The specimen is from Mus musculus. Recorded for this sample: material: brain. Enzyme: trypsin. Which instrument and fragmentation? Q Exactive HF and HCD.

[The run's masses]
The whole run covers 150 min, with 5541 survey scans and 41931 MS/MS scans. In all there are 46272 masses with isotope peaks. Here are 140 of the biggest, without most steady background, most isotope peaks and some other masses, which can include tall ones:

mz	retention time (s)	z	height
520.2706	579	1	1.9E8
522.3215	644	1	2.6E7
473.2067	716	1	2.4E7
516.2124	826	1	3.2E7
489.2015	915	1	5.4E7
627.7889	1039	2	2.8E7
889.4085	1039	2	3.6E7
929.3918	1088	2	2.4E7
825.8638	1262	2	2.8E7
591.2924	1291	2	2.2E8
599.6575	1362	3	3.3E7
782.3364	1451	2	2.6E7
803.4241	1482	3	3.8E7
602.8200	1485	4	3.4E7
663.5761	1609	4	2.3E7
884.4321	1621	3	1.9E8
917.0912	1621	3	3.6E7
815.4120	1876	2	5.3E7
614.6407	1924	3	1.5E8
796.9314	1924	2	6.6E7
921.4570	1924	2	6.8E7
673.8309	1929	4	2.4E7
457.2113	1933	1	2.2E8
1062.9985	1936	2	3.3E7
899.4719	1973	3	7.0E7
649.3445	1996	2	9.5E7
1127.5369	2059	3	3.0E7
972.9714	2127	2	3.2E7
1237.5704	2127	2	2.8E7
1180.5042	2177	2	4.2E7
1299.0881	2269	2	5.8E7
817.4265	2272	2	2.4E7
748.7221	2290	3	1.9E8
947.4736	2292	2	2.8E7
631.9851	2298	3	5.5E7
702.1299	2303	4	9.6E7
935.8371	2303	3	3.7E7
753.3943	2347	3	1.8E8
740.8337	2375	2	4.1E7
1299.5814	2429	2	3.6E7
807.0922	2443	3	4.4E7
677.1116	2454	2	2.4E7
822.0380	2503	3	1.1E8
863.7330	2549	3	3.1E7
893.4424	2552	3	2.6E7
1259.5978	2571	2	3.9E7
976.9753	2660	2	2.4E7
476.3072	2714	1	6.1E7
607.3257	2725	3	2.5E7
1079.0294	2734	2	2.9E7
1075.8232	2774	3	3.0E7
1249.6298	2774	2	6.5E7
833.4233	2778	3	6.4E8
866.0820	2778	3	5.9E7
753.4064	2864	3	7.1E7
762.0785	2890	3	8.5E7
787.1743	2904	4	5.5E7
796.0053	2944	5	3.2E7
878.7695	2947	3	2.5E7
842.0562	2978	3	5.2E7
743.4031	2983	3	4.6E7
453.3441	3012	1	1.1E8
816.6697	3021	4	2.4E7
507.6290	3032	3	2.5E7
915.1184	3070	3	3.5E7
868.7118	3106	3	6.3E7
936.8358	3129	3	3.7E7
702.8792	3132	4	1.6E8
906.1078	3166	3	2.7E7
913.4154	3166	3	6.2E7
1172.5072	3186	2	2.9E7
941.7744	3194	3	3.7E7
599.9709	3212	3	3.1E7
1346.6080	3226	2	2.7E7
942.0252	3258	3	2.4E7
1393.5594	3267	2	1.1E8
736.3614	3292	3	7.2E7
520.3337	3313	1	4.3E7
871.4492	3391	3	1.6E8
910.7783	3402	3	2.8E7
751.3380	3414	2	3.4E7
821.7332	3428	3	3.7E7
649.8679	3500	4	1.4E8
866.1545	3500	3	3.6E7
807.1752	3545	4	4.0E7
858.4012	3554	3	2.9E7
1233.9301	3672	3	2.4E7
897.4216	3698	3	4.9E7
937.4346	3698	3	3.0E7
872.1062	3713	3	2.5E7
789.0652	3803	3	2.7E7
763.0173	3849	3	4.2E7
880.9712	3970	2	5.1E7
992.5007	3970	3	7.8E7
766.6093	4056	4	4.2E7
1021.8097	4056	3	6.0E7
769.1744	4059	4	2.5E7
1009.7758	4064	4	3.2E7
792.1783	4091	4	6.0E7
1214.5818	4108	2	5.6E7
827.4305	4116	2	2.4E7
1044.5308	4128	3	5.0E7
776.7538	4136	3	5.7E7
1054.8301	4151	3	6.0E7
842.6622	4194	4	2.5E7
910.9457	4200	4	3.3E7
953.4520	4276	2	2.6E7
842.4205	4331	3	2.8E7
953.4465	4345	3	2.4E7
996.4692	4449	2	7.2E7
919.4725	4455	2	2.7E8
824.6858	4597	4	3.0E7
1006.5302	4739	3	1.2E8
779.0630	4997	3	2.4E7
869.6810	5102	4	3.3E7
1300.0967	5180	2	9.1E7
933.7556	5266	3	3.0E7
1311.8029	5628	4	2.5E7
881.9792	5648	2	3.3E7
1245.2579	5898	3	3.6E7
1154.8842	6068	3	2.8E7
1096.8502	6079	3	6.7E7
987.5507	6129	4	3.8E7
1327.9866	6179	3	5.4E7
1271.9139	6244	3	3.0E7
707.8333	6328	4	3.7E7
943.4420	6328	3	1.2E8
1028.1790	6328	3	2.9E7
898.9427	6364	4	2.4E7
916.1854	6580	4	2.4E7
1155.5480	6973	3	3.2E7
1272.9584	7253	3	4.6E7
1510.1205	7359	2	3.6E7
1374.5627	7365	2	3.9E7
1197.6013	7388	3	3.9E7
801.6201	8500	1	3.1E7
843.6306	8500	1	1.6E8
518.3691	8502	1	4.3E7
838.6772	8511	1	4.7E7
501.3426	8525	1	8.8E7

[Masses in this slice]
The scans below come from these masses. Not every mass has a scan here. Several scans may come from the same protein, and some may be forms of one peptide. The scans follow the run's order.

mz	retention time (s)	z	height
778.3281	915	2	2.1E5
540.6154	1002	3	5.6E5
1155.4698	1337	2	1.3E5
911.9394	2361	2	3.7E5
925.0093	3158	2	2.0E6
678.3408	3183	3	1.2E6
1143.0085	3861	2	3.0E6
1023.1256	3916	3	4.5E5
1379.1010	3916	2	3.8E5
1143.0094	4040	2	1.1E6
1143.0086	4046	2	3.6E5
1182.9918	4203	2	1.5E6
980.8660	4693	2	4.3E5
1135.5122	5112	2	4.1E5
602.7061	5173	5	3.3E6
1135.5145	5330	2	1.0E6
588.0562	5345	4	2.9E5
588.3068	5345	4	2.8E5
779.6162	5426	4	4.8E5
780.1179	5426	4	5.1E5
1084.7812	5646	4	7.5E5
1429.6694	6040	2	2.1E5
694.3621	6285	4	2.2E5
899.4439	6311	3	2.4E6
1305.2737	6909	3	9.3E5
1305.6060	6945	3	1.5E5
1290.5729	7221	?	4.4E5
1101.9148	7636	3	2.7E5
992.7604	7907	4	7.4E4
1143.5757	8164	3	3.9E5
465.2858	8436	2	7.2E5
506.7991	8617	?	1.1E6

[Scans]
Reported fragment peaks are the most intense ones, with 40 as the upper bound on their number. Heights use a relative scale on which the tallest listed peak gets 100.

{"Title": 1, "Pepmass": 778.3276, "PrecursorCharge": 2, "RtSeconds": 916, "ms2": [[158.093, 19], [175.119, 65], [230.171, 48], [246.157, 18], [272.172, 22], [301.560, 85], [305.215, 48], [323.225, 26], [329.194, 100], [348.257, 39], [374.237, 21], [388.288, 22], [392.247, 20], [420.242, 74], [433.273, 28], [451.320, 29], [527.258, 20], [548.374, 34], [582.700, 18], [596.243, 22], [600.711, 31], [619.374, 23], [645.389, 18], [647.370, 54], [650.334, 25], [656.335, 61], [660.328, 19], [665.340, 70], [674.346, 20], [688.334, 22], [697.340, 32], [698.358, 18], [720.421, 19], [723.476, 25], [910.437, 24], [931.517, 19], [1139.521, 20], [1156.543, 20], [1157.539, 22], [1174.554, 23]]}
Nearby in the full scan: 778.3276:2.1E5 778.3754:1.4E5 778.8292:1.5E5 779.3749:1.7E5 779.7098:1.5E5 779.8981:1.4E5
Sequences that fit:
1) (tmtpro)-DLNSS(ph)M(ox)DM(ox)AR, probability 0.45
2) (tmtpro)-DLNS(ph)SM(ox)DM(ox)AR, probability 0.45
From: a variant or close relative of Ras/Rap GTPase-activating protein SynGAP (Syngap1, F6SEU4)
Matched peaks (top candidate): 158.093 = y1-NH3+ | 175.119 = y1+ | 246.157 = y2+ | 305.215 = whole tag | 329.194 = y3-CH4SO+ | 392.247 = a1+ | 420.242 = b1+ | 619.374 = a3+ | 647.370 = b3+

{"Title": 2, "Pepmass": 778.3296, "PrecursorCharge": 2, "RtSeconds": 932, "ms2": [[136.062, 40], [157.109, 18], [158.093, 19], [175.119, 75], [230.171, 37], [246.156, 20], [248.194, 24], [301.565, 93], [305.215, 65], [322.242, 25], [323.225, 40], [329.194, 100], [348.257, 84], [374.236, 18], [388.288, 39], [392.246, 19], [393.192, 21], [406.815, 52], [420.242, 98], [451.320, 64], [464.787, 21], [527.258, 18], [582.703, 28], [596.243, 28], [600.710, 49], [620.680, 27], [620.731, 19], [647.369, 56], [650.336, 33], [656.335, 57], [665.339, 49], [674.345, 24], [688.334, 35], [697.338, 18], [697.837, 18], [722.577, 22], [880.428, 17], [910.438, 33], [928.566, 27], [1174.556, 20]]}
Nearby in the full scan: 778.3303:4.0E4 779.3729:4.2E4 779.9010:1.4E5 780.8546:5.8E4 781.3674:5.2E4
Sequences that fit:
1) (tmtpro)-DLNS(ph)SM(ox)DM(ox)AR, probability 0.50
2) (tmtpro)-DLNSS(ph)M(ox)DM(ox)AR, probability 0.50
From: a variant or close relative of Ras/Rap GTPase-activating protein SynGAP (Syngap1, F6SEU4)
Matched peaks (top candidate): 157.109 = y1-H2O+ | 158.093 = y1-NH3+ | 175.119 = y1+ | 246.156 = y2+ | 305.215 = whole tag | 329.194 = y3-CH4SO+ | 392.246 = a1+ | 393.192 = y3+ | 420.242 = b1+ | 647.369 = b3+

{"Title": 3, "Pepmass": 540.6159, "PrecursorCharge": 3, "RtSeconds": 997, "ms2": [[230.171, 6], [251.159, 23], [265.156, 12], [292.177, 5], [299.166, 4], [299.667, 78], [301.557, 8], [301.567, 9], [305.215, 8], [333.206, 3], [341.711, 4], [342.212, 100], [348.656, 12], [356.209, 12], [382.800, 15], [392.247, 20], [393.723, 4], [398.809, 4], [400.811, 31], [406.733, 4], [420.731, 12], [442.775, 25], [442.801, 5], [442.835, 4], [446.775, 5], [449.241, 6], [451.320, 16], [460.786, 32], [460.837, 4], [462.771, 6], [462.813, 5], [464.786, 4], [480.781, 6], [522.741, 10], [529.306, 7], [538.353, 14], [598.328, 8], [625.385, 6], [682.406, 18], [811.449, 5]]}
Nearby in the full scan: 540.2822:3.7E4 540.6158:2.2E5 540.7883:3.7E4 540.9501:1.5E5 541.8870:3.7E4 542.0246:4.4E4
Sequences that fit:
1) (tmtpro)-SHS(ph)LEGSSK(tmtpro), probability 0.99
From: Disks large-associated protein 2 (Dlgap2, Q8BJ42)
Matched peaks: 265.156 = b2++ | 299.667 = b3-H3PO4++ | 305.215 = whole tag | 348.656 = b3++ | 356.209 = b4-H3PO4++ | 392.247 = b1+ | 420.731 = b5-H3PO4++ | 449.241 = b6-H3PO4++ | 451.320 = y1+ | 462.771 = y6++ | 529.306 = b2+ | 538.353 = y2+ | 598.328 = b3-H3PO4+ | 625.385 = y3+ | 682.406 = y4+ | 811.449 = y5+

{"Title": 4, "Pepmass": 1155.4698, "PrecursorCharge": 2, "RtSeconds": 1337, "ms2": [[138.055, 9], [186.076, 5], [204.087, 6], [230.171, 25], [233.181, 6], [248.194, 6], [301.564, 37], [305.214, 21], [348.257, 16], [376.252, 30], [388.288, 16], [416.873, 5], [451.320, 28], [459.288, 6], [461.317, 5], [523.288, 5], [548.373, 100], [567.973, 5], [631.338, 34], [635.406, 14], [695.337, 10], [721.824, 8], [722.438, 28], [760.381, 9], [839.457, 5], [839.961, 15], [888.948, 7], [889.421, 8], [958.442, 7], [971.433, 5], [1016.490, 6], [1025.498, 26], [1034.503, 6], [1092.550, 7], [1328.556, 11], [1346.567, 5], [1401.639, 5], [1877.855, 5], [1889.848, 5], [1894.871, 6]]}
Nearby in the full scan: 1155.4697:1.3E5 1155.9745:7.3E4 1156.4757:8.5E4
Sequences that fit:
1) (tmtpro)-AM(ox)GDEES(ph)GES(ph)DSSPK(tmtpro), probability 0.98
From: Disks large-associated protein 2 (Dlgap2, Q8BJ42)
Matched peaks: 305.214 = whole tag | 348.257 = a1+ | 376.252 = b1+ | 451.320 = y1+ | 459.288 = b2-CH4SO+ | 523.288 = b2+ | 548.373 = y2+ | 631.338 = b4-CH4SO+ | 635.406 = y3+ | 695.337 = b4+ | 722.438 = y4+ | 760.381 = b5-CH4SO+ | 889.421 = b6-CH4SO+ | 1092.550 = y8-H3PO4+

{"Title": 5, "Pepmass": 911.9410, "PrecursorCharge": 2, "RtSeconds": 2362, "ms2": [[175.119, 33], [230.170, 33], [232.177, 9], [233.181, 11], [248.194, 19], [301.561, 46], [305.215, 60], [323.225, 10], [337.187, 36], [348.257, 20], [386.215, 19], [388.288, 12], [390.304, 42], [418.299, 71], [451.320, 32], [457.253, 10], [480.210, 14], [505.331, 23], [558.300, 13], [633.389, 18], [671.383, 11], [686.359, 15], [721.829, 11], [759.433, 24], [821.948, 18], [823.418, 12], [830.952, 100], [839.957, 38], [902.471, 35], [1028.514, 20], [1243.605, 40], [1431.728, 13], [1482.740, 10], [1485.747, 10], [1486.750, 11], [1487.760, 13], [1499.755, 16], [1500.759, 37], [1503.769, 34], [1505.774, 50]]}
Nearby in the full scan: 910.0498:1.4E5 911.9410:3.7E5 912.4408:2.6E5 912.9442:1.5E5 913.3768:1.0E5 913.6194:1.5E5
Sequences that fit:
1) (tmtpro)-LSQGS(ph)GSSITAAGM(ox)R, probability 0.50
2) (tmtpro)-LSQGSGS(ph)SITAAGM(ox)R, probability 0.20
3) (tmtpro)-LSQGSGSS(ph)ITAAGM(ox)R, probability 0.15
From: Ras/Rap GTPase-activating protein SynGAP (Syngap1, F6SEU4)
Matched peaks (top candidate): 175.119 = y1+ | 305.215 = whole tag | 386.215 = y4-CH4SO+ | 390.304 = a1+ | 418.299 = b1+ | 457.253 = y5-CH4SO+ | 505.331 = b2+ | 558.300 = y6-CH4SO+ | 633.389 = b3+ | 671.383 = y7-CH4SO+ | 759.433 = b5-H3PO4+ | 902.471 = y10-CH4SO+

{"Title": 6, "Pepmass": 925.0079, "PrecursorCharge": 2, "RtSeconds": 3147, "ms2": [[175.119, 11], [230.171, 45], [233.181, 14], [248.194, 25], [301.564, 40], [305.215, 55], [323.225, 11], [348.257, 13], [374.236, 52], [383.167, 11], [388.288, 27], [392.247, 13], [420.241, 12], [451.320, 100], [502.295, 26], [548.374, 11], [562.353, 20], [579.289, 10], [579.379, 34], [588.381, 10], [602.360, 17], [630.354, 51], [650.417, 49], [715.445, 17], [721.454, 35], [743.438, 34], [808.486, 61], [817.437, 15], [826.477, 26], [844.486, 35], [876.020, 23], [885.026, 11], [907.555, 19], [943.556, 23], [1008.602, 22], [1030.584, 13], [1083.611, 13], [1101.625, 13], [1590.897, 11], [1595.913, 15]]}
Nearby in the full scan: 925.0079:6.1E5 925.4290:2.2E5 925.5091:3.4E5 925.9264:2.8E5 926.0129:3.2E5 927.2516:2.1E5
Sequences that fit:
1) (tmtpro)-S(ph)QQLTVSAAQK(tmtpro), probability 0.99
From: Ras/Rap GTPase-activating protein SynGAP (Syngap1, F6SEU4)
Matched peaks: 305.215 = whole tag | 451.320 = y1+ | 502.295 = b2-H3PO4+ | 562.353 = y2-NH3+ | 579.379 = y2+ | 630.354 = b3-H3PO4+ | 650.417 = y3+ | 721.454 = y4+ | 743.438 = b4-H3PO4+ | 808.486 = y5+ | 844.486 = b5-H3PO4+ | 876.020 = p-H3PO4++ | 907.555 = y6+ | 943.556 = b6-H3PO4+ | 1008.602 = y7+ | 1030.584 = b7-H3PO4+ | 1101.625 = b8-H3PO4+

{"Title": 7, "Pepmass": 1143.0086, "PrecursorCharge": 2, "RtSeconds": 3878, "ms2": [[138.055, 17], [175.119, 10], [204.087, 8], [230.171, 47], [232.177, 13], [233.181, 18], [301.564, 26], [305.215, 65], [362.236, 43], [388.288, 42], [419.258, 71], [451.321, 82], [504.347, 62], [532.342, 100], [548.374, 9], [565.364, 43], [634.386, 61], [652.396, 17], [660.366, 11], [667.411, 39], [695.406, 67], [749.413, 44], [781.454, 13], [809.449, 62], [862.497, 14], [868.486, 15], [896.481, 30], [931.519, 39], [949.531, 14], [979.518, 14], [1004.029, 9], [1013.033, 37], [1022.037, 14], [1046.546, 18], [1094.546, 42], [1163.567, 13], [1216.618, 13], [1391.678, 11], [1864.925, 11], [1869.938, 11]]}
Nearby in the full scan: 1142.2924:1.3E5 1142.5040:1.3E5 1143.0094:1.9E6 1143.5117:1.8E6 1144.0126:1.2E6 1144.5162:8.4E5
Sequences that fit:
1) (tmtpro)-GGLYNS(ph)M(ox)DSLDS(ph)NK(tmtpro), probability 0.60
2) (tmtpro)-GGLYNSM(ox)DS(ph)LDS(ph)NK(tmtpro), probability 0.40
From: Disks large-associated protein 2 (Dlgap2, Q8BJ42)
Matched peaks (top candidate): 305.215 = whole tag | 362.236 = b1+ | 419.258 = b2+ | 451.321 = y1+ | 504.347 = a3+ | 532.342 = b3+ | 565.364 = y2+ | 634.386 = y3-H3PO4+ | 667.411 = a4+ | 695.406 = b4+ | 749.413 = y4-H3PO4+ | 781.454 = a5+ | 809.449 = b5+ | 862.497 = y5-H3PO4+ | 949.531 = y6-H3PO4+

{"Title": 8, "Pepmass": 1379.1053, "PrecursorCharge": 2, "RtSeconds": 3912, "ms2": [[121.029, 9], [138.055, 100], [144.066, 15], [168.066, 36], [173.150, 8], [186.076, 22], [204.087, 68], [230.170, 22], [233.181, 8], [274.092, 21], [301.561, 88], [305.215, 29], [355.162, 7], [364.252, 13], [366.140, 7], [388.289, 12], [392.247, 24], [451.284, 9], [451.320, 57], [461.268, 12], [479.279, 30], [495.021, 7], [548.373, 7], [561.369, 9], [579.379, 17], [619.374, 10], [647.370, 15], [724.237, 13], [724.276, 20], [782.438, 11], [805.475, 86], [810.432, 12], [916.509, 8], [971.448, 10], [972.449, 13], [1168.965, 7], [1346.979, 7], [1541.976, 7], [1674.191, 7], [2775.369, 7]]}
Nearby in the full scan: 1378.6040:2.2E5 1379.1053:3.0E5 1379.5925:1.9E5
Sequences that fit:
1) [+304.2071]-SSPAYC[+58.0055]T[+79.9663]SSSDIT[+79.9663]EPEQK[+304.2071] isolated at M+1, probability 0.15
2) [+304.2071]-SSPAYC[+58.0055]TS[+79.9663]SSDIT[+79.9663]EPEQK[+304.2071] isolated at M+1, probability 0.10
3) [+304.2071]-SSPAYC[+58.0055]T[+79.9663]SSS[+79.9663]DITEPEQK[+304.2071] isolated at M+1, probability 0.10
4) [+304.2071]-SSPAYC[+58.0055]T[+79.9663]S[+79.9663]SSDITEPEQK[+304.2071] isolated at M+1, probability 0.10
From: Ras/Rap GTPase-activating protein SynGAP (Syngap1, F6SEU4), if the peptide is right
Matched peaks (top candidate): 305.215 = whole tag | 355.162 = PEQ internal | 364.252 = a1+ | 392.247 = b1+ | 451.284 = a2+ | 451.320 = y1+ | 461.268 = b2-H2O+ | 479.279 = b2+ | 561.369 = y2-H2O+ | 579.379 = y2+ | 619.374 = a4+ | 647.370 = b4+ | 782.438 = a5+ | 805.475 = y4+ | 810.432 = b5+ | 916.509 = y5-H2O+ | 971.448 = b6+ | 972.449 = b6+ M+1

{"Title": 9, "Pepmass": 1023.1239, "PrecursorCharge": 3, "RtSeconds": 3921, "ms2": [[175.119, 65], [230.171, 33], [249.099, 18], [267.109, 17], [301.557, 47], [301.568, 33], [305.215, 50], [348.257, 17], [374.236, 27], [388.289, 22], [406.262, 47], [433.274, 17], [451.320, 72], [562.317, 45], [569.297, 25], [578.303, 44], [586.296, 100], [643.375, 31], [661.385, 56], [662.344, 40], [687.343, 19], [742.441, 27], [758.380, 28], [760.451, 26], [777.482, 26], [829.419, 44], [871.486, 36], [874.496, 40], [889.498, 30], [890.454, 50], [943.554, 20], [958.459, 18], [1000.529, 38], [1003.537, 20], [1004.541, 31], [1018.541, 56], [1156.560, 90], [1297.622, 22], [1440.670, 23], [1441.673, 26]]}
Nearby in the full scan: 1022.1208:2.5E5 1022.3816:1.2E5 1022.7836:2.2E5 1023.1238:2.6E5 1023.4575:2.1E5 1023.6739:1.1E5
Sequences that fit:
1) (tmtpro)-TSS(ph)VVEEHFQGSAS(ph)PTEAATPAAGDR isolated at M+1, probability 0.65
2) (tmtpro)-TS(ph)SVVEEHFQGSAS(ph)PTEAATPAAGDR isolated at M+1, probability 0.20
3) (tmtpro)-TSS(ph)VVEEHFQGS(ph)ASPTEAATPAAGDR isolated at M+1, probability 0.10
From: Zinc finger ZZ-type and EF-hand domain-containing protein 1 (Zzef1, Q5SSH7)
Matched peaks (top candidate): 175.119 = y1+ | 249.099 = EH-H2O internal | 267.109 = EH internal | 305.215 = whole tag | 406.262 = b1+ | 562.317 = b3-H3PO4+ | 578.303 = b8-H3PO4++ | 586.296 = y6+ | 661.385 = b4-H3PO4+ | 687.343 = y7+ | 758.380 = y8+ | 760.451 = b5-H3PO4+ | 829.419 = y9+ | 889.498 = b6-H3PO4+ | 958.459 = y10+ | 1018.541 = b7-H3PO4+ | 1156.560 = y12+ | 1440.670 = y16-H3PO4+ | 1441.673 = y16-H3PO4+ M+1

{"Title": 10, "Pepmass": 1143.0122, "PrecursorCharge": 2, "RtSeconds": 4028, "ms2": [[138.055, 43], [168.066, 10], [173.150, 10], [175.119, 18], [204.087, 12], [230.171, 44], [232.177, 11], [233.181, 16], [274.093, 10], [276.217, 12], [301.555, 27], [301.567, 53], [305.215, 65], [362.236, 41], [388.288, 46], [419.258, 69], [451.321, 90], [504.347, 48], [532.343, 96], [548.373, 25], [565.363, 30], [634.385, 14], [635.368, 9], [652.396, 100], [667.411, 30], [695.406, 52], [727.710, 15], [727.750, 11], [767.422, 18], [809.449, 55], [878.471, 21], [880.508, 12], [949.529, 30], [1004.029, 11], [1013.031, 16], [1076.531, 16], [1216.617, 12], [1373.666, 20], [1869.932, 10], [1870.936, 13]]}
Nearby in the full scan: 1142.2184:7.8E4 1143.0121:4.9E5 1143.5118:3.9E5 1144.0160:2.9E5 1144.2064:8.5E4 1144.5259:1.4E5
Sequences that fit:
1) (tmtpro)-GGLYNS(ph)M(ox)DS(ph)LDSNK(tmtpro), probability 0.99
From: Disks large-associated protein 2 (Dlgap2, Q8BJ42)
Matched peaks: 305.215 = whole tag | 362.236 = b1+ | 419.258 = b2+ | 451.321 = y1+ | 504.347 = a3+ | 532.343 = b3+ | 565.363 = y2+ | 634.385 = y3-H2O+ | 635.368 = y3-NH3+ | 652.396 = y3+ | 667.411 = a4+ | 695.406 = b4+ | 767.422 = y4+ | 809.449 = b5+ | 878.471 = b6-H3PO4+ | 880.508 = y5+ | 949.529 = y6-H3PO4+

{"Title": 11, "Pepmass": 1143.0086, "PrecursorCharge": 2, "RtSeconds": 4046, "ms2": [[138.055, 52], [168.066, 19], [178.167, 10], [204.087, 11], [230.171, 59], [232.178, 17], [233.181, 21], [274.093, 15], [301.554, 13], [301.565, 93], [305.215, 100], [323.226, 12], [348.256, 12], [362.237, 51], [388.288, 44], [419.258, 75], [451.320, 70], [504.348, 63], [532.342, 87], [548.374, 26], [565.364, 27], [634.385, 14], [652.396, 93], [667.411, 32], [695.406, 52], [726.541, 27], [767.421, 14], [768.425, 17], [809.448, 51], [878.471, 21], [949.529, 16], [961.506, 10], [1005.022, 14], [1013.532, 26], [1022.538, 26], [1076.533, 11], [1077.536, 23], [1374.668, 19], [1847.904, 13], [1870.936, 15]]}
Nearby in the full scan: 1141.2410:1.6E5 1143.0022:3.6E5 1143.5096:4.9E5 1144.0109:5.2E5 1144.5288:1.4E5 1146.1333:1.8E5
The same precursor as scan 10 and at about the same time. The peaks in common include that scan's b2+, b3+, b4+, b5+, y1+, y2+, y3+ and y4+.
Sequences that fit:
1) (tmtpro)-GGLYNS(ph)M(ox)DS(ph)LDSNK(tmtpro), probability 0.99
From: Disks large-associated protein 2 (Dlgap2, Q8BJ42)
Matched peaks: 305.215 = whole tag | 362.237 = b1+ | 419.258 = b2+ | 451.320 = y1+ | 504.348 = a3+ | 532.342 = b3+ | 565.364 = y2+ | 634.385 = y3-H2O+ | 652.396 = y3+ | 667.411 = a4+ | 695.406 = b4+ | 767.421 = y4+ | 809.448 = b5+ | 878.471 = b6-H3PO4+ | 949.529 = y6-H3PO4+

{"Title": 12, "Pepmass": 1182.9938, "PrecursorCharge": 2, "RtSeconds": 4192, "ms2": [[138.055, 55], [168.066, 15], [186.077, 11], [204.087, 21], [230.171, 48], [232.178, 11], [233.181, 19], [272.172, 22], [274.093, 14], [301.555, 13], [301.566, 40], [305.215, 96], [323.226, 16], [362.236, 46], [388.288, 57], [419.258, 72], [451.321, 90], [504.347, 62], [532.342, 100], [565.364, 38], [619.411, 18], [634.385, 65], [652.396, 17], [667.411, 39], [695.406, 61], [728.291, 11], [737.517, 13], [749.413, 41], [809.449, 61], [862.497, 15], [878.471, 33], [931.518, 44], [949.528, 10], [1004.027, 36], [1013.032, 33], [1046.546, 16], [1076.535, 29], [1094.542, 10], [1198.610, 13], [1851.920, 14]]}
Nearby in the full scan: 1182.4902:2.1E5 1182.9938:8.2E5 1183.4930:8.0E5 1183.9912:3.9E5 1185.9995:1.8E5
Relative to scan 10, this peptide measures about 79.96 Da heavier. The peaks in common include scan 10's b1+, b2+, b3+, b4+, b5+, y1+ and y2+.
Sequences that fit:
1) (tmtpro)-GGLYNS(ph)M(ox)DS(ph)LDS(ph)NK(tmtpro), probability 0.98
From: Disks large-associated protein 2 (Dlgap2, Q8BJ42)
Matched peaks: 305.215 = whole tag | 362.236 = b1+ | 419.258 = b2+ | 451.321 = y1+ | 504.347 = a3+ | 532.342 = b3+ | 565.364 = y2+ | 634.385 = y3-H3PO4+ | 667.411 = a4+ | 695.406 = b4+ | 749.413 = y4-H3PO4+ | 809.449 = b5+ | 862.497 = y5-H3PO4+ | 878.471 = b6-H3PO4+

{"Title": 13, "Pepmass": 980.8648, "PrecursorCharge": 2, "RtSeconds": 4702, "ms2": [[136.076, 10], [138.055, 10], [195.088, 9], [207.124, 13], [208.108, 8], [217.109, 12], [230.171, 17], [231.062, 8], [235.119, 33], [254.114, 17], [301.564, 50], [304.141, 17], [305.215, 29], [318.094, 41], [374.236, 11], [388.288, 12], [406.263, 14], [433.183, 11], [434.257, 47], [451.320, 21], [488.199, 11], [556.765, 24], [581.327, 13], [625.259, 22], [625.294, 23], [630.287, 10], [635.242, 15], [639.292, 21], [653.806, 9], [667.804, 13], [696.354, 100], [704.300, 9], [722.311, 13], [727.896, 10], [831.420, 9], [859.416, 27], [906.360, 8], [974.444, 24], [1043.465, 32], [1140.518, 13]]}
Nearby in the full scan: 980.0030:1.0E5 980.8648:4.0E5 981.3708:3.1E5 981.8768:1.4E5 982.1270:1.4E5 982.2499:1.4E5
Sequences that fit:
1) (tmtpro)-EFDYDS(ph)PHGLDS(ph)D, probability 0.99
From: Probable RNA polymerase II nuclear localization protein SLC7A6OS (Slc7a6os, Q7TPE5)
Matched peaks: 136.076 = immonium Y | 195.088 = HG internal | 207.124 = PH-CO internal | 235.119 = PH internal | 305.215 = whole tag | 318.094 = y3-H3PO4+ | 406.263 = a1+ | 434.257 = b1+ | 488.199 = y5-H3PO4+ | 581.327 = b2+ | 625.259 = y6-H3PO4+ | 639.292 = b8-H3PO4++ | 667.804 = b9-H3PO4++ | 696.354 = b3+ | 722.311 = y7-H3PO4+ | 831.420 = a4+ | 859.416 = b4+ | 974.444 = b5+ | 1043.465 = b6-H3PO4+ | 1140.518 = b7-H3PO4+

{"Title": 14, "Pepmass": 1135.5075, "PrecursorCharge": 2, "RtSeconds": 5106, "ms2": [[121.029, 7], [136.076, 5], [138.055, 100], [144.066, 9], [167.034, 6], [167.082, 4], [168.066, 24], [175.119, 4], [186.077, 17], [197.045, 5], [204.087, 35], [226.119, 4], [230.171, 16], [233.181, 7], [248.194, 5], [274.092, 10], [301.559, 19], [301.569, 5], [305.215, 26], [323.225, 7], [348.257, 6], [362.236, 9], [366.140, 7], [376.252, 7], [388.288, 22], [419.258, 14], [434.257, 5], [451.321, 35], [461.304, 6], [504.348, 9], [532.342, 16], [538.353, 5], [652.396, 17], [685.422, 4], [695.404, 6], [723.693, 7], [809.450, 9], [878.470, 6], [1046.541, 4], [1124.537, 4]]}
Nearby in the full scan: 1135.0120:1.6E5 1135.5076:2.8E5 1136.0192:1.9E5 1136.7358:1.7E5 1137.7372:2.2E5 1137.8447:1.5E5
Sequences that fit:
1) (tmtpro)-GGLYNS(ph)MDS(ph)LDSNK(tmtpro) isolated at M+1, probability 0.98
From: Disks large-associated protein 2 (Dlgap2, Q8BJ42)
Matched peaks: 136.076 = immonium Y | 305.215 = whole tag | 362.236 = b1+ | 419.258 = b2+ | 451.321 = y1+ | 504.348 = a3+ | 532.342 = b3+ | 652.396 = y3+ | 695.404 = b4+ | 809.450 = b5+ | 878.470 = b6-H3PO4+ | 1124.537 = b8-H3PO4+

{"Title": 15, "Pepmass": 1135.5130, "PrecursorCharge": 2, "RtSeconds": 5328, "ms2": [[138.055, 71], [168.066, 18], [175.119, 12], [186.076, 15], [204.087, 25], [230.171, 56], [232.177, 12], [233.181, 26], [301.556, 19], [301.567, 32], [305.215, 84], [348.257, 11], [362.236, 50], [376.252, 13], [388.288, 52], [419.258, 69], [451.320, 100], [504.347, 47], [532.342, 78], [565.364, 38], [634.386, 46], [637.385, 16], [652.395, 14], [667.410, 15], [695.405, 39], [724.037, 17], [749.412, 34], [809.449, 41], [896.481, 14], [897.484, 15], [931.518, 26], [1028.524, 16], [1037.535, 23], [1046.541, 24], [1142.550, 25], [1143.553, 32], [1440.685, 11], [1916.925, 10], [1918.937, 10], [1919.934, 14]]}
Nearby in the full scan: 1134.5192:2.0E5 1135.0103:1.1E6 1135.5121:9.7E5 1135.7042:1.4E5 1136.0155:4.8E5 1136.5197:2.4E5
Sequences that fit:
1) (tmtpro)-GGLYNSMDS(ph)LDS(ph)NK(tmtpro) isolated at M+1, probability 0.99
From: Disks large-associated protein 2 (Dlgap2, Q8BJ42)
Matched peaks: 305.215 = whole tag | 362.236 = b1+ | 419.258 = b2+ | 451.320 = y1+ | 504.347 = a3+ | 532.342 = b3+ | 565.364 = y2+ | 634.386 = y3-H3PO4+ | 667.410 = a4+ | 695.405 = b4+ | 749.412 = y4-H3PO4+ | 809.449 = b5+ | 896.481 = b6+ | 897.484 = b6+ M+1 | 1142.550 = b8+ | 1143.553 = b8+ M+1

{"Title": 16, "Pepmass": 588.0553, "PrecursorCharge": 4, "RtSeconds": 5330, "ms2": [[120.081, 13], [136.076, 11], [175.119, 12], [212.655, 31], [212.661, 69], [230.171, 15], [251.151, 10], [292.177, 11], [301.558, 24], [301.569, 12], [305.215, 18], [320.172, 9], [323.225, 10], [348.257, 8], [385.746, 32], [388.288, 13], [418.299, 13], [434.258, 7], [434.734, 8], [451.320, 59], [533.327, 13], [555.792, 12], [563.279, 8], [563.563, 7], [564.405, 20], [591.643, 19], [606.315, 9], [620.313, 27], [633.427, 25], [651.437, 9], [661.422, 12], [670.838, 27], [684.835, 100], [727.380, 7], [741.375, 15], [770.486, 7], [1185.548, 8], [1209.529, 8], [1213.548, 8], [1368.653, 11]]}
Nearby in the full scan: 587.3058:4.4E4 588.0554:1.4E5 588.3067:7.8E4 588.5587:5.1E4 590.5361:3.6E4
Sequences that fit:
1) (tmtpro)-LDREYEEEIHS(ph)LK(tmtpro), probability 0.98
From: a variant or close relative of Ras/Rap GTPase-activating protein SynGAP (Syngap1, F6SEU4)
Matched peaks: 136.076 = immonium Y | 251.151 = IH internal | 305.215 = whole tag | 385.746 = y4-H3PO4++ | 418.299 = b1+ | 434.734 = y4++ | 451.320 = y1+ | 533.327 = b2+ | 555.792 = b6++ | 563.563 = p-H3PO4++++ | 564.405 = y2+ | 620.313 = b7++ | 633.427 = y3-H3PO4+ | 684.835 = b8++ | 741.375 = b9++ | 770.486 = y4-H3PO4+ | 1368.653 = b8+

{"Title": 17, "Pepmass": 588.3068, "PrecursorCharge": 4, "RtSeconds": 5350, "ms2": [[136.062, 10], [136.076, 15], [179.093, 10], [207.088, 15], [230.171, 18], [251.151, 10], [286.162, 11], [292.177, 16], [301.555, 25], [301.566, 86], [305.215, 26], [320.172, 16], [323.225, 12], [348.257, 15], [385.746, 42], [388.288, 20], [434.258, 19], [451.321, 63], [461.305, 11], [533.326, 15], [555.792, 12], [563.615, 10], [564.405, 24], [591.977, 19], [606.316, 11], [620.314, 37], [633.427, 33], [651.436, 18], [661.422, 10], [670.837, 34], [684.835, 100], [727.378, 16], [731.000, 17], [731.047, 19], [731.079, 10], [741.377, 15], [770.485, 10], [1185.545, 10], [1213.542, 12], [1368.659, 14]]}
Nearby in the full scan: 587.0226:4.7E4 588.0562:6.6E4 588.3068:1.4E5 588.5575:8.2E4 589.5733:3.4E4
Sequences that fit:
1) (tmtpro)-LDREYEEEIHS(ph)LK(tmtpro) isolated at M+1, probability 0.95
From: a variant or close relative of Ras/Rap GTPase-activating protein SynGAP (Syngap1, F6SEU4)
Matched peaks: 136.076 = immonium Y | 251.151 = IH internal | 305.215 = whole tag | 385.746 = y4-H3PO4++ | 451.321 = y1+ | 533.326 = b2+ | 555.792 = b6++ | 564.405 = y2+ | 620.314 = b7++ | 633.427 = y3-H3PO4+ | 684.835 = b8++ | 741.377 = b9++ | 770.485 = y4-H3PO4+ | 1368.659 = b8+

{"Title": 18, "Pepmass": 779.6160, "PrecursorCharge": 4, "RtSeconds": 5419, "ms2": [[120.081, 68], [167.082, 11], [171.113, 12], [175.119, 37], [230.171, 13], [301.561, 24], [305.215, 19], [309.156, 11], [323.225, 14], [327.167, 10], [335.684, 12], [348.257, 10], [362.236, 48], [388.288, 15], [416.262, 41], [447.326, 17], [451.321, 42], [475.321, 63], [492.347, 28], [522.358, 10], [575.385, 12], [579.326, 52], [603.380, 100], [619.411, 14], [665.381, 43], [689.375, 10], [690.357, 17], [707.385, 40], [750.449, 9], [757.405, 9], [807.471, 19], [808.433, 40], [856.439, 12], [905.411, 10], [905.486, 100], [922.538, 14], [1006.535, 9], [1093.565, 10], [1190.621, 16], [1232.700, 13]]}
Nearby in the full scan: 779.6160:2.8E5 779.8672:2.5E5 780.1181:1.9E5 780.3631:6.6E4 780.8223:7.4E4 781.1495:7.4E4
Sequences that fit:
1) (tmtpro)-GLQFGS(ph)SFQRHS(ph)EPSTPTQYGALR, probability 0.40
2) (tmtpro)-GLQFGS(ph)S(ph)FQRHSEPSTPTQYGALR, probability 0.35
3) (tmtpro)-GLQFGSS(ph)FQRHS(ph)EPSTPTQYGALR, probability 0.25
From: Disks large-associated protein 2 (Dlgap2, Q8BJ42)
Matched peaks (top candidate): 120.081 = immonium F | 175.119 = y1+ | 305.215 = whole tag | 309.156 = PTQ-H2O internal | 327.167 = PTQ internal | 362.236 = b1+ | 416.262 = y4+ | 447.326 = a2+ | 475.321 = b2+ | 575.385 = a3+ | 579.326 = y5+ | 603.380 = b3+ | 690.357 = y6-NH3+ | 707.385 = y6+ | 750.449 = b4+ | 807.471 = b5+ | 808.433 = y7+ | 905.486 = y8+ | 1006.535 = y9+ | 1093.565 = y10+ | 1190.621 = y11+

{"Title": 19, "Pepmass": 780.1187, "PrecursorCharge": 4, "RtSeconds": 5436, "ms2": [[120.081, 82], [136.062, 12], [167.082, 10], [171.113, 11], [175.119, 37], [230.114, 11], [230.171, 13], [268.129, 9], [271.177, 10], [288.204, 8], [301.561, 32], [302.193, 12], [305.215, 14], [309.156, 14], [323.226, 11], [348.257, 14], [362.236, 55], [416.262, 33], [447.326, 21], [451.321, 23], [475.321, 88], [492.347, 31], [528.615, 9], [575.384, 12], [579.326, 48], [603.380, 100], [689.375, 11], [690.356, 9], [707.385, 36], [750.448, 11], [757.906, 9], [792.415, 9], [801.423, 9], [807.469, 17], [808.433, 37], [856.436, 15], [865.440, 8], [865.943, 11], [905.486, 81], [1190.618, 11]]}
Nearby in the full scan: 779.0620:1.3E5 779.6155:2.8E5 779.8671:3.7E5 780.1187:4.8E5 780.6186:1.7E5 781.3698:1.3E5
Sequences that fit:
1) (tmtpro)-GLQFGS(ph)SFQRHS(ph)EPSTPTQYGALR isolated at M+2, probability 0.30
2) (tmtpro)-GLQFGS(ph)S(ph)FQRHSEPSTPTQYGALR isolated at M+2, probability 0.30
3) (tmtpro)-GLQFGSS(ph)FQRHS(ph)EPSTPTQYGALR isolated at M+2, probability 0.20
From: Disks large-associated protein 2 (Dlgap2, Q8BJ42)
Matched peaks (top candidate): 120.081 = immonium F | 175.119 = y1+ | 230.114 = TQ internal | 271.177 = y2-NH3+ | 288.204 = y2+ | 305.215 = whole tag | 362.236 = b1+ | 416.262 = y4+ | 447.326 = a2+ | 475.321 = b2+ | 575.384 = a3+ | 579.326 = y5+ | 603.380 = b3+ | 690.356 = y6-NH3+ | 707.385 = y6+ | 750.448 = b4+ | 807.469 = b5+ | 808.433 = y7+ | 905.486 = y8+ | 1190.618 = y11+

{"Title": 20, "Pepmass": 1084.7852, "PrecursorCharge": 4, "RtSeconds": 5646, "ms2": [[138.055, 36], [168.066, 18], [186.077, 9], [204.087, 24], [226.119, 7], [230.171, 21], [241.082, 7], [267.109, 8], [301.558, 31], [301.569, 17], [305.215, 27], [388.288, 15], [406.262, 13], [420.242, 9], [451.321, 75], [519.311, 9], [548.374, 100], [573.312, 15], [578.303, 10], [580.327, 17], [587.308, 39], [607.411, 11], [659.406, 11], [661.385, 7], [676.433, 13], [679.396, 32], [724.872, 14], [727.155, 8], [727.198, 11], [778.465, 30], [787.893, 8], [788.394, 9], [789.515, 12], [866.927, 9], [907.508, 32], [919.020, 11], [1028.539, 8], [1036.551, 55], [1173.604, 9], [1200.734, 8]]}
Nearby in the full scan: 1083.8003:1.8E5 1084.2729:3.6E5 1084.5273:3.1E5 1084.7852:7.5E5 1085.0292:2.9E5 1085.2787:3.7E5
Sequences that fit:
1) (tmtpro)-TSSVVEEHFQGS(ph)ASPTEAATPAAGDRS(ph)PALEIQPK(tmtpro) isolated at M+2, probability 0.30
2) (tmtpro)-TSSVVEEHFQGSAS(ph)PTEAATPAAGDRS(ph)PALEIQPK(tmtpro) isolated at M+2, probability 0.20
3) (tmtpro)-TSSVVEEHFQGS(ph)ASPTEAAT(ph)PAAGDRSPALEIQPK(tmtpro) isolated at M+2, probability 0.15
4) (tmtpro)-TSSVVEEHFQGSAS(ph)PTEAAT(ph)PAAGDRSPALEIQPK(tmtpro) isolated at M+2, probability 0.10
From: Zinc finger ZZ-type and EF-hand domain-containing protein 1 (Zzef1, Q5SSH7), if the peptide is right
Matched peaks (top candidate): 226.119 = QP internal | 267.109 = EH internal | 305.215 = whole tag | 406.262 = b1+ | 451.321 = y1+ | 548.374 = y2+ | 578.303 = b8-H2O++ | 580.327 = b3+ | 587.308 = b8++ | 659.406 = y3-NH3+ | 661.385 = b4-H2O+ | 676.433 = y3+ | 679.396 = b4+ | 724.872 = b10++ | 778.465 = b5+ | 787.893 = b12-H3PO4++ | 788.394 = b12-H3PO4++ M+1 | 789.515 = y4+ | 866.927 = b14-H3PO4++ | 907.508 = b6+ | 1036.551 = b7+ | 1173.604 = b8+

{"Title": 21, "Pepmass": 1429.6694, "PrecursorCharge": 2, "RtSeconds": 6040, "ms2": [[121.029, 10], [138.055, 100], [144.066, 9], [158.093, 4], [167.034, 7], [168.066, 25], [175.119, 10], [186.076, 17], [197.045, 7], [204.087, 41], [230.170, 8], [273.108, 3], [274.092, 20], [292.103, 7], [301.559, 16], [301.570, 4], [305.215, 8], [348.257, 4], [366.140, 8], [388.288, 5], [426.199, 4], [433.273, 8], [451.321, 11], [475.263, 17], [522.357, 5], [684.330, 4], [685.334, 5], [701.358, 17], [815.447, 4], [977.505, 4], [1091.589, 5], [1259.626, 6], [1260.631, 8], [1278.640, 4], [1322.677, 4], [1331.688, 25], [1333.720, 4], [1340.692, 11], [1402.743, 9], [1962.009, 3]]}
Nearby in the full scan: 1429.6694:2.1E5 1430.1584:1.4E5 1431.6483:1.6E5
Sequences that fit:
1) (tmtpro)-QNS(ph)ATERADS(ph)IEIYIPEAQTR isolated at M+2, probability 0.50
2) (tmtpro)-QNSAT(ph)ERADS(ph)IEIYIPEAQTR isolated at M+2, probability 0.30
From: Disks large-associated protein 2 (Dlgap2, Q8BJ42)
Matched peaks (top candidate): 158.093 = y1-NH3+ | 175.119 = y1+ | 305.215 = whole tag | 433.273 = b1+ | 475.263 = y4+ | 684.330 = y6-NH3+ | 685.334 = y6-NH3+ M+1 | 701.358 = y6+ | 977.505 = y8+ | 1259.626 = b9-H3PO4+ | 1260.631 = b9-H3PO4+ M+1

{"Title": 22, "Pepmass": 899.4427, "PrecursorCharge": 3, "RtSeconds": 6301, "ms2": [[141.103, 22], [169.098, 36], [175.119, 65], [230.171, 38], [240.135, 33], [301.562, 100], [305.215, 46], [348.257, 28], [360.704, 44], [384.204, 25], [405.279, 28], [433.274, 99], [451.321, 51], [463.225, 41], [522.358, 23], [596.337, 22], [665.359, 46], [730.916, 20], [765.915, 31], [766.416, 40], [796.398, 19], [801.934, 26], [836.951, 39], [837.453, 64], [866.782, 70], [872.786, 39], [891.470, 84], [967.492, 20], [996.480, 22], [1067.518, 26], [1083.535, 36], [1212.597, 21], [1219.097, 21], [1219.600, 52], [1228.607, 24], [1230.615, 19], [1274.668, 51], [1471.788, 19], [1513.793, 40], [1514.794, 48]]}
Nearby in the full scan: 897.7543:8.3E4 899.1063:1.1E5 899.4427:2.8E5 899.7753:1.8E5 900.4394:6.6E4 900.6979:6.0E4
Sequences that fit:
1) (tmtpro)-QYS(ph)MEAAPAAPFRPSQGFLSR isolated at M+1, probability 0.90
From: Ras/Rap GTPase-activating protein SynGAP (Syngap1, F6SEU4)
Matched peaks: 175.119 = y1+ | 240.135 = AAP internal | 305.215 = whole tag | 405.279 = a1+ | 433.274 = b1+ | 596.337 = b2+ | 665.359 = b3-H3PO4+ | 765.915 = y14++ | 766.416 = y14++ M+1 | 796.398 = b4-H3PO4+ | 836.951 = y16++ | 837.453 = y16++ M+1 | 891.470 = y8+ | 996.480 = b6-H3PO4+ | 1067.518 = b7-H3PO4+ | 1274.668 = y11-NH3+ | 1513.793 = y14-NH3+ | 1514.794 = y14-NH3+ M+1

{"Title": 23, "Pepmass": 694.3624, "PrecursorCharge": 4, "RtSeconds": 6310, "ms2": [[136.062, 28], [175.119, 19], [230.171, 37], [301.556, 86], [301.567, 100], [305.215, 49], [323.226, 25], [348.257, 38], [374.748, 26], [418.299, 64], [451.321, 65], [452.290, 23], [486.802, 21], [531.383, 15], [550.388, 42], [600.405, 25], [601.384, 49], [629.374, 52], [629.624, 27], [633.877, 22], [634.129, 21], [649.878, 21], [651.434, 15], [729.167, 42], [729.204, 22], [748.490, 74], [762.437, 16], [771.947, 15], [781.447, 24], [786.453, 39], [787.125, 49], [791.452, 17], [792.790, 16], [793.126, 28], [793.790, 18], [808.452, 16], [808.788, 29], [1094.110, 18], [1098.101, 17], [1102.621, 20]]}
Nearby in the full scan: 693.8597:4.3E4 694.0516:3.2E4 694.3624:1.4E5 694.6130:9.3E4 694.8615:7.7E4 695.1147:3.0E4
Sequences that fit:
1) (tmtpro)-LLS(ph)FRS(ph)M(ox)EETRPVPTVK(tmtpro), probability 0.80
2) (tmtpro)-LLS(ph)FRSM(ox)EET(ph)RPVPTVK(tmtpro), probability 0.20
From: Zinc finger ZZ-type and EF-hand domain-containing protein 1 (Zzef1, Q5SSH7)
Matched peaks (top candidate): 305.215 = whole tag | 374.748 = y4++ | 418.299 = b1+ | 451.321 = y1+ | 452.290 = b5-H3PO4++ | 531.383 = b2+ | 550.388 = y2+ | 600.405 = b3-H3PO4+ | 601.384 = y8++ | 651.434 = y3+ | 748.490 = y4+

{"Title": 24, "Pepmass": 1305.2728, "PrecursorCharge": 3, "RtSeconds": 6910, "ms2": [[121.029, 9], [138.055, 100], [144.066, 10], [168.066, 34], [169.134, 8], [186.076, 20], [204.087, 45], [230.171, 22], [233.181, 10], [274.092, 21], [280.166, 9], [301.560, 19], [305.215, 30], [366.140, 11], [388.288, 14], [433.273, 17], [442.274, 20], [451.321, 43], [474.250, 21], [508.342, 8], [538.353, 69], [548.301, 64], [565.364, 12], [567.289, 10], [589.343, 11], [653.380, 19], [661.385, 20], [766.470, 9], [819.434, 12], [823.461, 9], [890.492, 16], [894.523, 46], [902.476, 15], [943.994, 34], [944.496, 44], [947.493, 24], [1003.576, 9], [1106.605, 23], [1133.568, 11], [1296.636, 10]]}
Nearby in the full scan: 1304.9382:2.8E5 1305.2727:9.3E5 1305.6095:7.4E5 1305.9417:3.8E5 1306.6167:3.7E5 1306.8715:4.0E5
Sequences that fit:
1) (tmtpro)-HFTEQWYPVTLPT(ph)GSGGSGGMGSGGGGGSGGGSGGK(tmtpro), probability 0.25
2) (tmtpro)-HFTEQWYPVTLPTGSGGSGGMGSGGGGGS(ph)GGGSGGK(tmtpro), probability 0.20
3) (tmtpro)-HFTEQWYPVTLPTGSGGSGGMGS(ph)GGGGGSGGGSGGK(tmtpro), probability 0.15
4) (tmtpro)-HFTEQWYPVTLPTGSGGS(ph)GGMGSGGGGGSGGGSGGK(tmtpro), probability 0.10
From: Ras/Rap GTPase-activating protein SynGAP (Syngap1, F6SEU4), if the peptide is right
Matched peaks (top candidate): 305.215 = whole tag | 442.274 = b1+ | 451.321 = y1+ | 474.250 = b5++ | 508.342 = y2+ | 565.364 = y3+ | 567.289 = b6++ | 589.343 = b2+ | 819.434 = b4+ | 823.461 = y7+ | 902.476 = b12++ | 943.994 = b13-H3PO4++ | 944.496 = b13-H3PO4++ M+1 | 947.493 = b5+ | 1133.568 = b6+ | 1296.636 = b7+

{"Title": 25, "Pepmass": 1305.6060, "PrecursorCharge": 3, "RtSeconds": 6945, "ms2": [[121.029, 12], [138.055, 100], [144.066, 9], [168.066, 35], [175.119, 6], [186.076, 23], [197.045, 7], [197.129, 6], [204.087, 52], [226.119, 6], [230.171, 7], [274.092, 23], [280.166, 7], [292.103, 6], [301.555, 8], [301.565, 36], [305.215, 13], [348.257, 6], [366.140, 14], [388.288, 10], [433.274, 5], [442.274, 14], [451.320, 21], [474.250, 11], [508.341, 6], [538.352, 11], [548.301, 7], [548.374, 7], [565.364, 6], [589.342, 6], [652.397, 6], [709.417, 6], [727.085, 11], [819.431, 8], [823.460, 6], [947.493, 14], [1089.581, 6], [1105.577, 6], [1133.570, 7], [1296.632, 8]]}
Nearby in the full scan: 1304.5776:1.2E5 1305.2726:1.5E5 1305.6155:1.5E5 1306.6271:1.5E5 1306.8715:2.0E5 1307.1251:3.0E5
Sequences that fit:
1) (tmtpro)-HFTEQWYPVTLPTGSGGSGGMGSGGGGGS(ph)GGGSGGK(tmtpro) isolated at M+1, probability 0.25
2) (tmtpro)-HFTEQWYPVTLPTGSGGSGGMGS(ph)GGGGGSGGGSGGK(tmtpro) isolated at M+1, probability 0.15
3) (tmtpro)-HFTEQWYPVTLPTGSGGS(ph)GGMGSGGGGGSGGGSGGK(tmtpro) isolated at M+1, probability 0.15
4) (tmtpro)-HFTEQWYPVTLPTGS(ph)GGSGGMGSGGGGGSGGGSGGK(tmtpro) isolated at M+1, probability 0.15
From: Ras/Rap GTPase-activating protein SynGAP (Syngap1, F6SEU4), if the peptide is right
Matched peaks (top candidate): 305.215 = whole tag | 442.274 = b1+ | 451.320 = y1+ | 474.250 = b5++ | 508.341 = y2+ | 565.364 = y3+ | 589.342 = b2+ | 652.397 = y4+ | 709.417 = y5+ | 819.431 = b4+ | 823.460 = y7+ | 947.493 = b5+ | 1105.577 = a6+ | 1133.570 = b6+ | 1296.632 = b7+

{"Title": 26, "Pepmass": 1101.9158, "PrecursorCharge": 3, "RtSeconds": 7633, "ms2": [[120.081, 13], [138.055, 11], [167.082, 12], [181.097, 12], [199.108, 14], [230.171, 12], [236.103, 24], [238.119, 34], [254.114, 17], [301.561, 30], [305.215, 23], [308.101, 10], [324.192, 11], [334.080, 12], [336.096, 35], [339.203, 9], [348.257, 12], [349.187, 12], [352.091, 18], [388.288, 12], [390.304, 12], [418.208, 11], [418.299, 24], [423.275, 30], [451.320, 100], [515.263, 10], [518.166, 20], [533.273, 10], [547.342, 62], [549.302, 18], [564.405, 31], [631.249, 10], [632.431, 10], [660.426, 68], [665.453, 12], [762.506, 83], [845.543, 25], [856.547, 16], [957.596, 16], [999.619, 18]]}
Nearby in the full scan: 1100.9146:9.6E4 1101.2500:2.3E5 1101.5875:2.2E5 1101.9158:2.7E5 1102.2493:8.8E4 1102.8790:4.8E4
Sequences that fit:
1) (tmtpro)-IEIPVTPTSQSVPSS(ph)PSIPGT(ph)PTLK(tmtpro) isolated at M+2, probability 0.30
2) (tmtpro)-IEIPVTPTS(ph)QSVPSSPSIPGT(ph)PTLK(tmtpro) isolated at M+2, probability 0.15
3) (tmtpro)-IEIPVTPT(ph)SQSVPSSPSIPGT(ph)PTLK(tmtpro) isolated at M+2, probability 0.15
4) (tmtpro)-IEIPVTPTSQSVPS(ph)SPSIPGT(ph)PTLK(tmtpro) isolated at M+2, probability 0.10
From: mRNA (2'-O-methyladenosine-N(6)-)-methyltransferase (Pcif1, P59114), if the peptide is right
Matched peaks (top candidate): 181.097 = TP-H2O internal | 199.108 = TP internal | 305.215 = whole tag | 334.080 = PSS(ph)-H2O internal | 336.096 = PGT(ph) internal | 352.091 = PSS(ph) internal | 390.304 = a1+ | 418.299 = b1+ | 423.275 = y5-H3PO4++ | 451.320 = y1+ | 547.342 = b2+ | 549.302 = y7++ | 564.405 = y2+ | 632.431 = a3+ | 660.426 = b3+ | 665.453 = y3+ | 762.506 = y4+ | 845.543 = y5-H3PO4+ | 856.547 = b5+ | 957.596 = b6+ | 999.619 = y7-H3PO4+

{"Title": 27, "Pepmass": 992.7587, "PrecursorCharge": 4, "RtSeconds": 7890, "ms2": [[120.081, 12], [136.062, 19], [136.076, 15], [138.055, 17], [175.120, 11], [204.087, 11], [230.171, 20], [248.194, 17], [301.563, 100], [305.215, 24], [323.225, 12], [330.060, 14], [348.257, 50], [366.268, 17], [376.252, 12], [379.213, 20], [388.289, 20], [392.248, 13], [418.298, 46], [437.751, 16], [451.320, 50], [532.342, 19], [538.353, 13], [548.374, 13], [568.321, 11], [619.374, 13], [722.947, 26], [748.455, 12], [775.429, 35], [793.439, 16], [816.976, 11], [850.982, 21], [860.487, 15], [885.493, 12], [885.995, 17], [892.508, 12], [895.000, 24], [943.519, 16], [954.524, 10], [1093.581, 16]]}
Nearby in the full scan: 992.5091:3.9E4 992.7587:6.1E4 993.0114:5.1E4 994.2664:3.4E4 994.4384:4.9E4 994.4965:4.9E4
Sequences that fit:
1) (tmtpro)-LNSSSVSNLAAVGDLLHS(ph)S(ph)Q(deam)ASLTAALGLRPAPAGR isolated at M+1, probability 0.15
2) (tmtpro)-LNSSSVSNLAAVGDLLHS(ph)S(ph)QASLTAALGLRPAPAGR isolated at M+2, probability 0.15
3) (tmtpro)-LNSSSVSNLAAVGDLLHS(ph)SQAS(ph)LTAALGLRPAPAGR isolated at M+2, probability 0.15
4) (tmtpro)-LNSSSVSNLAAVGDLLHSS(ph)QAS(ph)LTAALGLRPAPAGR isolated at M+2, probability 0.10
From: Ras/Rap GTPase-activating protein SynGAP (Syngap1, F6SEU4), if the peptide is right
Matched peaks (top candidate): 175.120 = y1+ | 305.215 = whole tag | 418.298 = b1+ | 532.342 = b2+ | 568.321 = y6+ | 619.374 = b3+ | 775.429 = b5-H2O+ | 793.439 = b5+ | 860.487 = y18-H3PO4++ | 892.508 = b6+ | 1093.581 = b8+

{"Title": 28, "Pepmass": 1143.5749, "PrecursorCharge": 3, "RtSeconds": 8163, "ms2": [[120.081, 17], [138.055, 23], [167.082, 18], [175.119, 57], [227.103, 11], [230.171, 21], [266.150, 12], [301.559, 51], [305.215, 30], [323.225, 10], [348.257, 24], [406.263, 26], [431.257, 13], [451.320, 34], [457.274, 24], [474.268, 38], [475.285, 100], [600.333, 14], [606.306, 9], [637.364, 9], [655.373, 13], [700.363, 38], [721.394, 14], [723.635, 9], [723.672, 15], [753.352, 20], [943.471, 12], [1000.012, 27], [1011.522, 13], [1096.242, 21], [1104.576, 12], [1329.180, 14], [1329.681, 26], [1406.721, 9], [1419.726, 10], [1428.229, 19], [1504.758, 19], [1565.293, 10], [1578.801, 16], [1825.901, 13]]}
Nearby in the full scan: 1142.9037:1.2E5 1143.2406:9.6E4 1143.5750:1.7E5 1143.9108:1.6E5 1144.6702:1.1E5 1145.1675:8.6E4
Sequences that fit:
1) (tmtpro)-TS(ph)PTPSVFVELGEEELEAVTARPEAVER isolated at M+2, probability 0.60
From: Bcl-2-like protein 13 (Bcl2l13, P59017), if the peptide is right
Matched peaks: 120.081 = immonium F | 175.119 = y1+ | 305.215 = whole tag | 406.263 = b1+ | 474.268 = y4+ | 475.285 = b2-H3PO4+ | 700.363 = y6+ | 753.352 = b4-H2O+ | 1011.522 = y9-NH3+ | 1104.576 = y20-H2O++ | 1428.229 = b24-H3PO4++

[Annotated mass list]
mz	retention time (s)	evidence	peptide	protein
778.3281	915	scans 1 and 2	(tmtpro)-DLNS(ph)SM(ox)DM(ox)AR (site uncertain)	a variant or close relative of Syngap1
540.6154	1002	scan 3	(tmtpro)-SHS(ph)LEGSSK(tmtpro)	Dlgap2
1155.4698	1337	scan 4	(tmtpro)-AM(ox)GDEES(ph)GES(ph)DSSPK(tmtpro)	Dlgap2
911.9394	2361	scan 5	(tmtpro)-LSQGS(ph)GSSITAAGM(ox)R (site uncertain)	Syngap1
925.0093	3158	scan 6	(tmtpro)-S(ph)QQLTVSAAQK(tmtpro)	Syngap1
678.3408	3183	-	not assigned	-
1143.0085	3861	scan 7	(tmtpro)-GGLYNS(ph)M(ox)DSLDS(ph)NK(tmtpro) (site uncertain)	Dlgap2
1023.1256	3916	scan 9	(tmtpro)-TSS(ph)VVEEHFQGSAS(ph)PTEAATPAAGDR isolated at M+1 (site uncertain)	Zzef1
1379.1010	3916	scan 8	[+304.2071]-SSPAYC[+58.0055]T[+79.9663]SSSDIT[+79.9663]EPEQK[+304.2071] isolated at M+1 (only a guess)	Syngap1, if the peptide is right
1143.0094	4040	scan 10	(tmtpro)-GGLYNS(ph)M(ox)DS(ph)LDSNK(tmtpro)	Dlgap2
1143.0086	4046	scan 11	(tmtpro)-GGLYNS(ph)M(ox)DS(ph)LDSNK(tmtpro)	Dlgap2
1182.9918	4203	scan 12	(tmtpro)-GGLYNS(ph)M(ox)DS(ph)LDS(ph)NK(tmtpro)	Dlgap2
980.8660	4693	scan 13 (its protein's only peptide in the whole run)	(tmtpro)-EFDYDS(ph)PHGLDS(ph)D	Slc7a6os (rests on one peptide)
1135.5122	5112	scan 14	(tmtpro)-GGLYNS(ph)MDS(ph)LDSNK(tmtpro) isolated at M+1	Dlgap2
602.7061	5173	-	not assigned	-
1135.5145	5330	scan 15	(tmtpro)-GGLYNSMDS(ph)LDS(ph)NK(tmtpro) isolated at M+1	Dlgap2
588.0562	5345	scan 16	(tmtpro)-LDREYEEEIHS(ph)LK(tmtpro)	a variant or close relative of Syngap1
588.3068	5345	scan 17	(tmtpro)-LDREYEEEIHS(ph)LK(tmtpro) isolated at M+1	a variant or close relative of Syngap1
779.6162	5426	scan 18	(tmtpro)-GLQFGS(ph)SFQRHS(ph)EPSTPTQYGALR (site uncertain)	Dlgap2
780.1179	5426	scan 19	(tmtpro)-GLQFGS(ph)SFQRHS(ph)EPSTPTQYGALR isolated at M+2 (site uncertain)	Dlgap2
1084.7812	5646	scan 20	(tmtpro)-TSSVVEEHFQGS(ph)ASPTEAATPAAGDRS(ph)PALEIQPK(tmtpro) isolated at M+2 (only a guess)	Zzef1, if the peptide is right
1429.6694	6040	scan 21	(tmtpro)-QNS(ph)ATERADS(ph)IEIYIPEAQTR isolated at M+2 (site uncertain)	Dlgap2
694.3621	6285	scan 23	(tmtpro)-LLS(ph)FRS(ph)M(ox)EETRPVPTVK(tmtpro) (site uncertain)	Zzef1
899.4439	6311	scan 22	(tmtpro)-QYS(ph)MEAAPAAPFRPSQGFLSR isolated at M+1	Syngap1
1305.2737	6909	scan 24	(tmtpro)-HFTEQWYPVTLPT(ph)GSGGSGGMGSGGGGGSGGGSGGK(tmtpro) (only a guess)	Syngap1, if the peptide is right
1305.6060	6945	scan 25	(tmtpro)-HFTEQWYPVTLPTGSGGSGGMGSGGGGGS(ph)GGGSGGK(tmtpro) isolated at M+1 (only a guess)	Syngap1, if the peptide is right
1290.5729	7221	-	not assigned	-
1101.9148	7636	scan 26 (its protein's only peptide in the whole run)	(tmtpro)-IEIPVTPTSQSVPSS(ph)PSIPGT(ph)PTLK(tmtpro) isolated at M+2 (only a guess)	Pcif1, if the peptide is right (rests on one peptide)
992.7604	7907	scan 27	(tmtpro)-LNSSSVSNLAAVGDLLHS(ph)S(ph)Q(deam)ASLTAALGLRPAPAGR isolated at M+1 (only a guess)	Syngap1, if the peptide is right
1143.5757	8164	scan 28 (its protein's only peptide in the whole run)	(tmtpro)-TS(ph)PTPSVFVELGEEELEAVTARPEAVER isolated at M+2 (uncertain)	Bcl2l13, if the peptide is right (rests on one peptide)
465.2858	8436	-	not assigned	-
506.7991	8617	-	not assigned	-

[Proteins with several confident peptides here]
- Scans 1, 2, 5, 6, 16, 17 and 22: 5 peptides of Ras/Rap GTPase-activating protein SynGAP (Syngap1, F6SEU4) or of its close relatives. Scans 8, 24, 25 and 27 may belong here too.
- Scans 3, 4, 7, 10, 11, 12, 14, 15, 18, 19 and 21: 5 peptides of Disks large-associated protein 2 (Dlgap2, Q8BJ42). These scans cover residues 246-254, 444-458, 662-675, 800-823 and 1038-1058 of its 1059 residues.
- Scans 9 and 23: 2 peptides of Zinc finger ZZ-type and EF-hand domain-containing protein 1 (Zzef1, Q5SSH7). These scans cover residues 1462-1487 and 1533-1549 of its 2924 residues. Scan 20 may belong here too.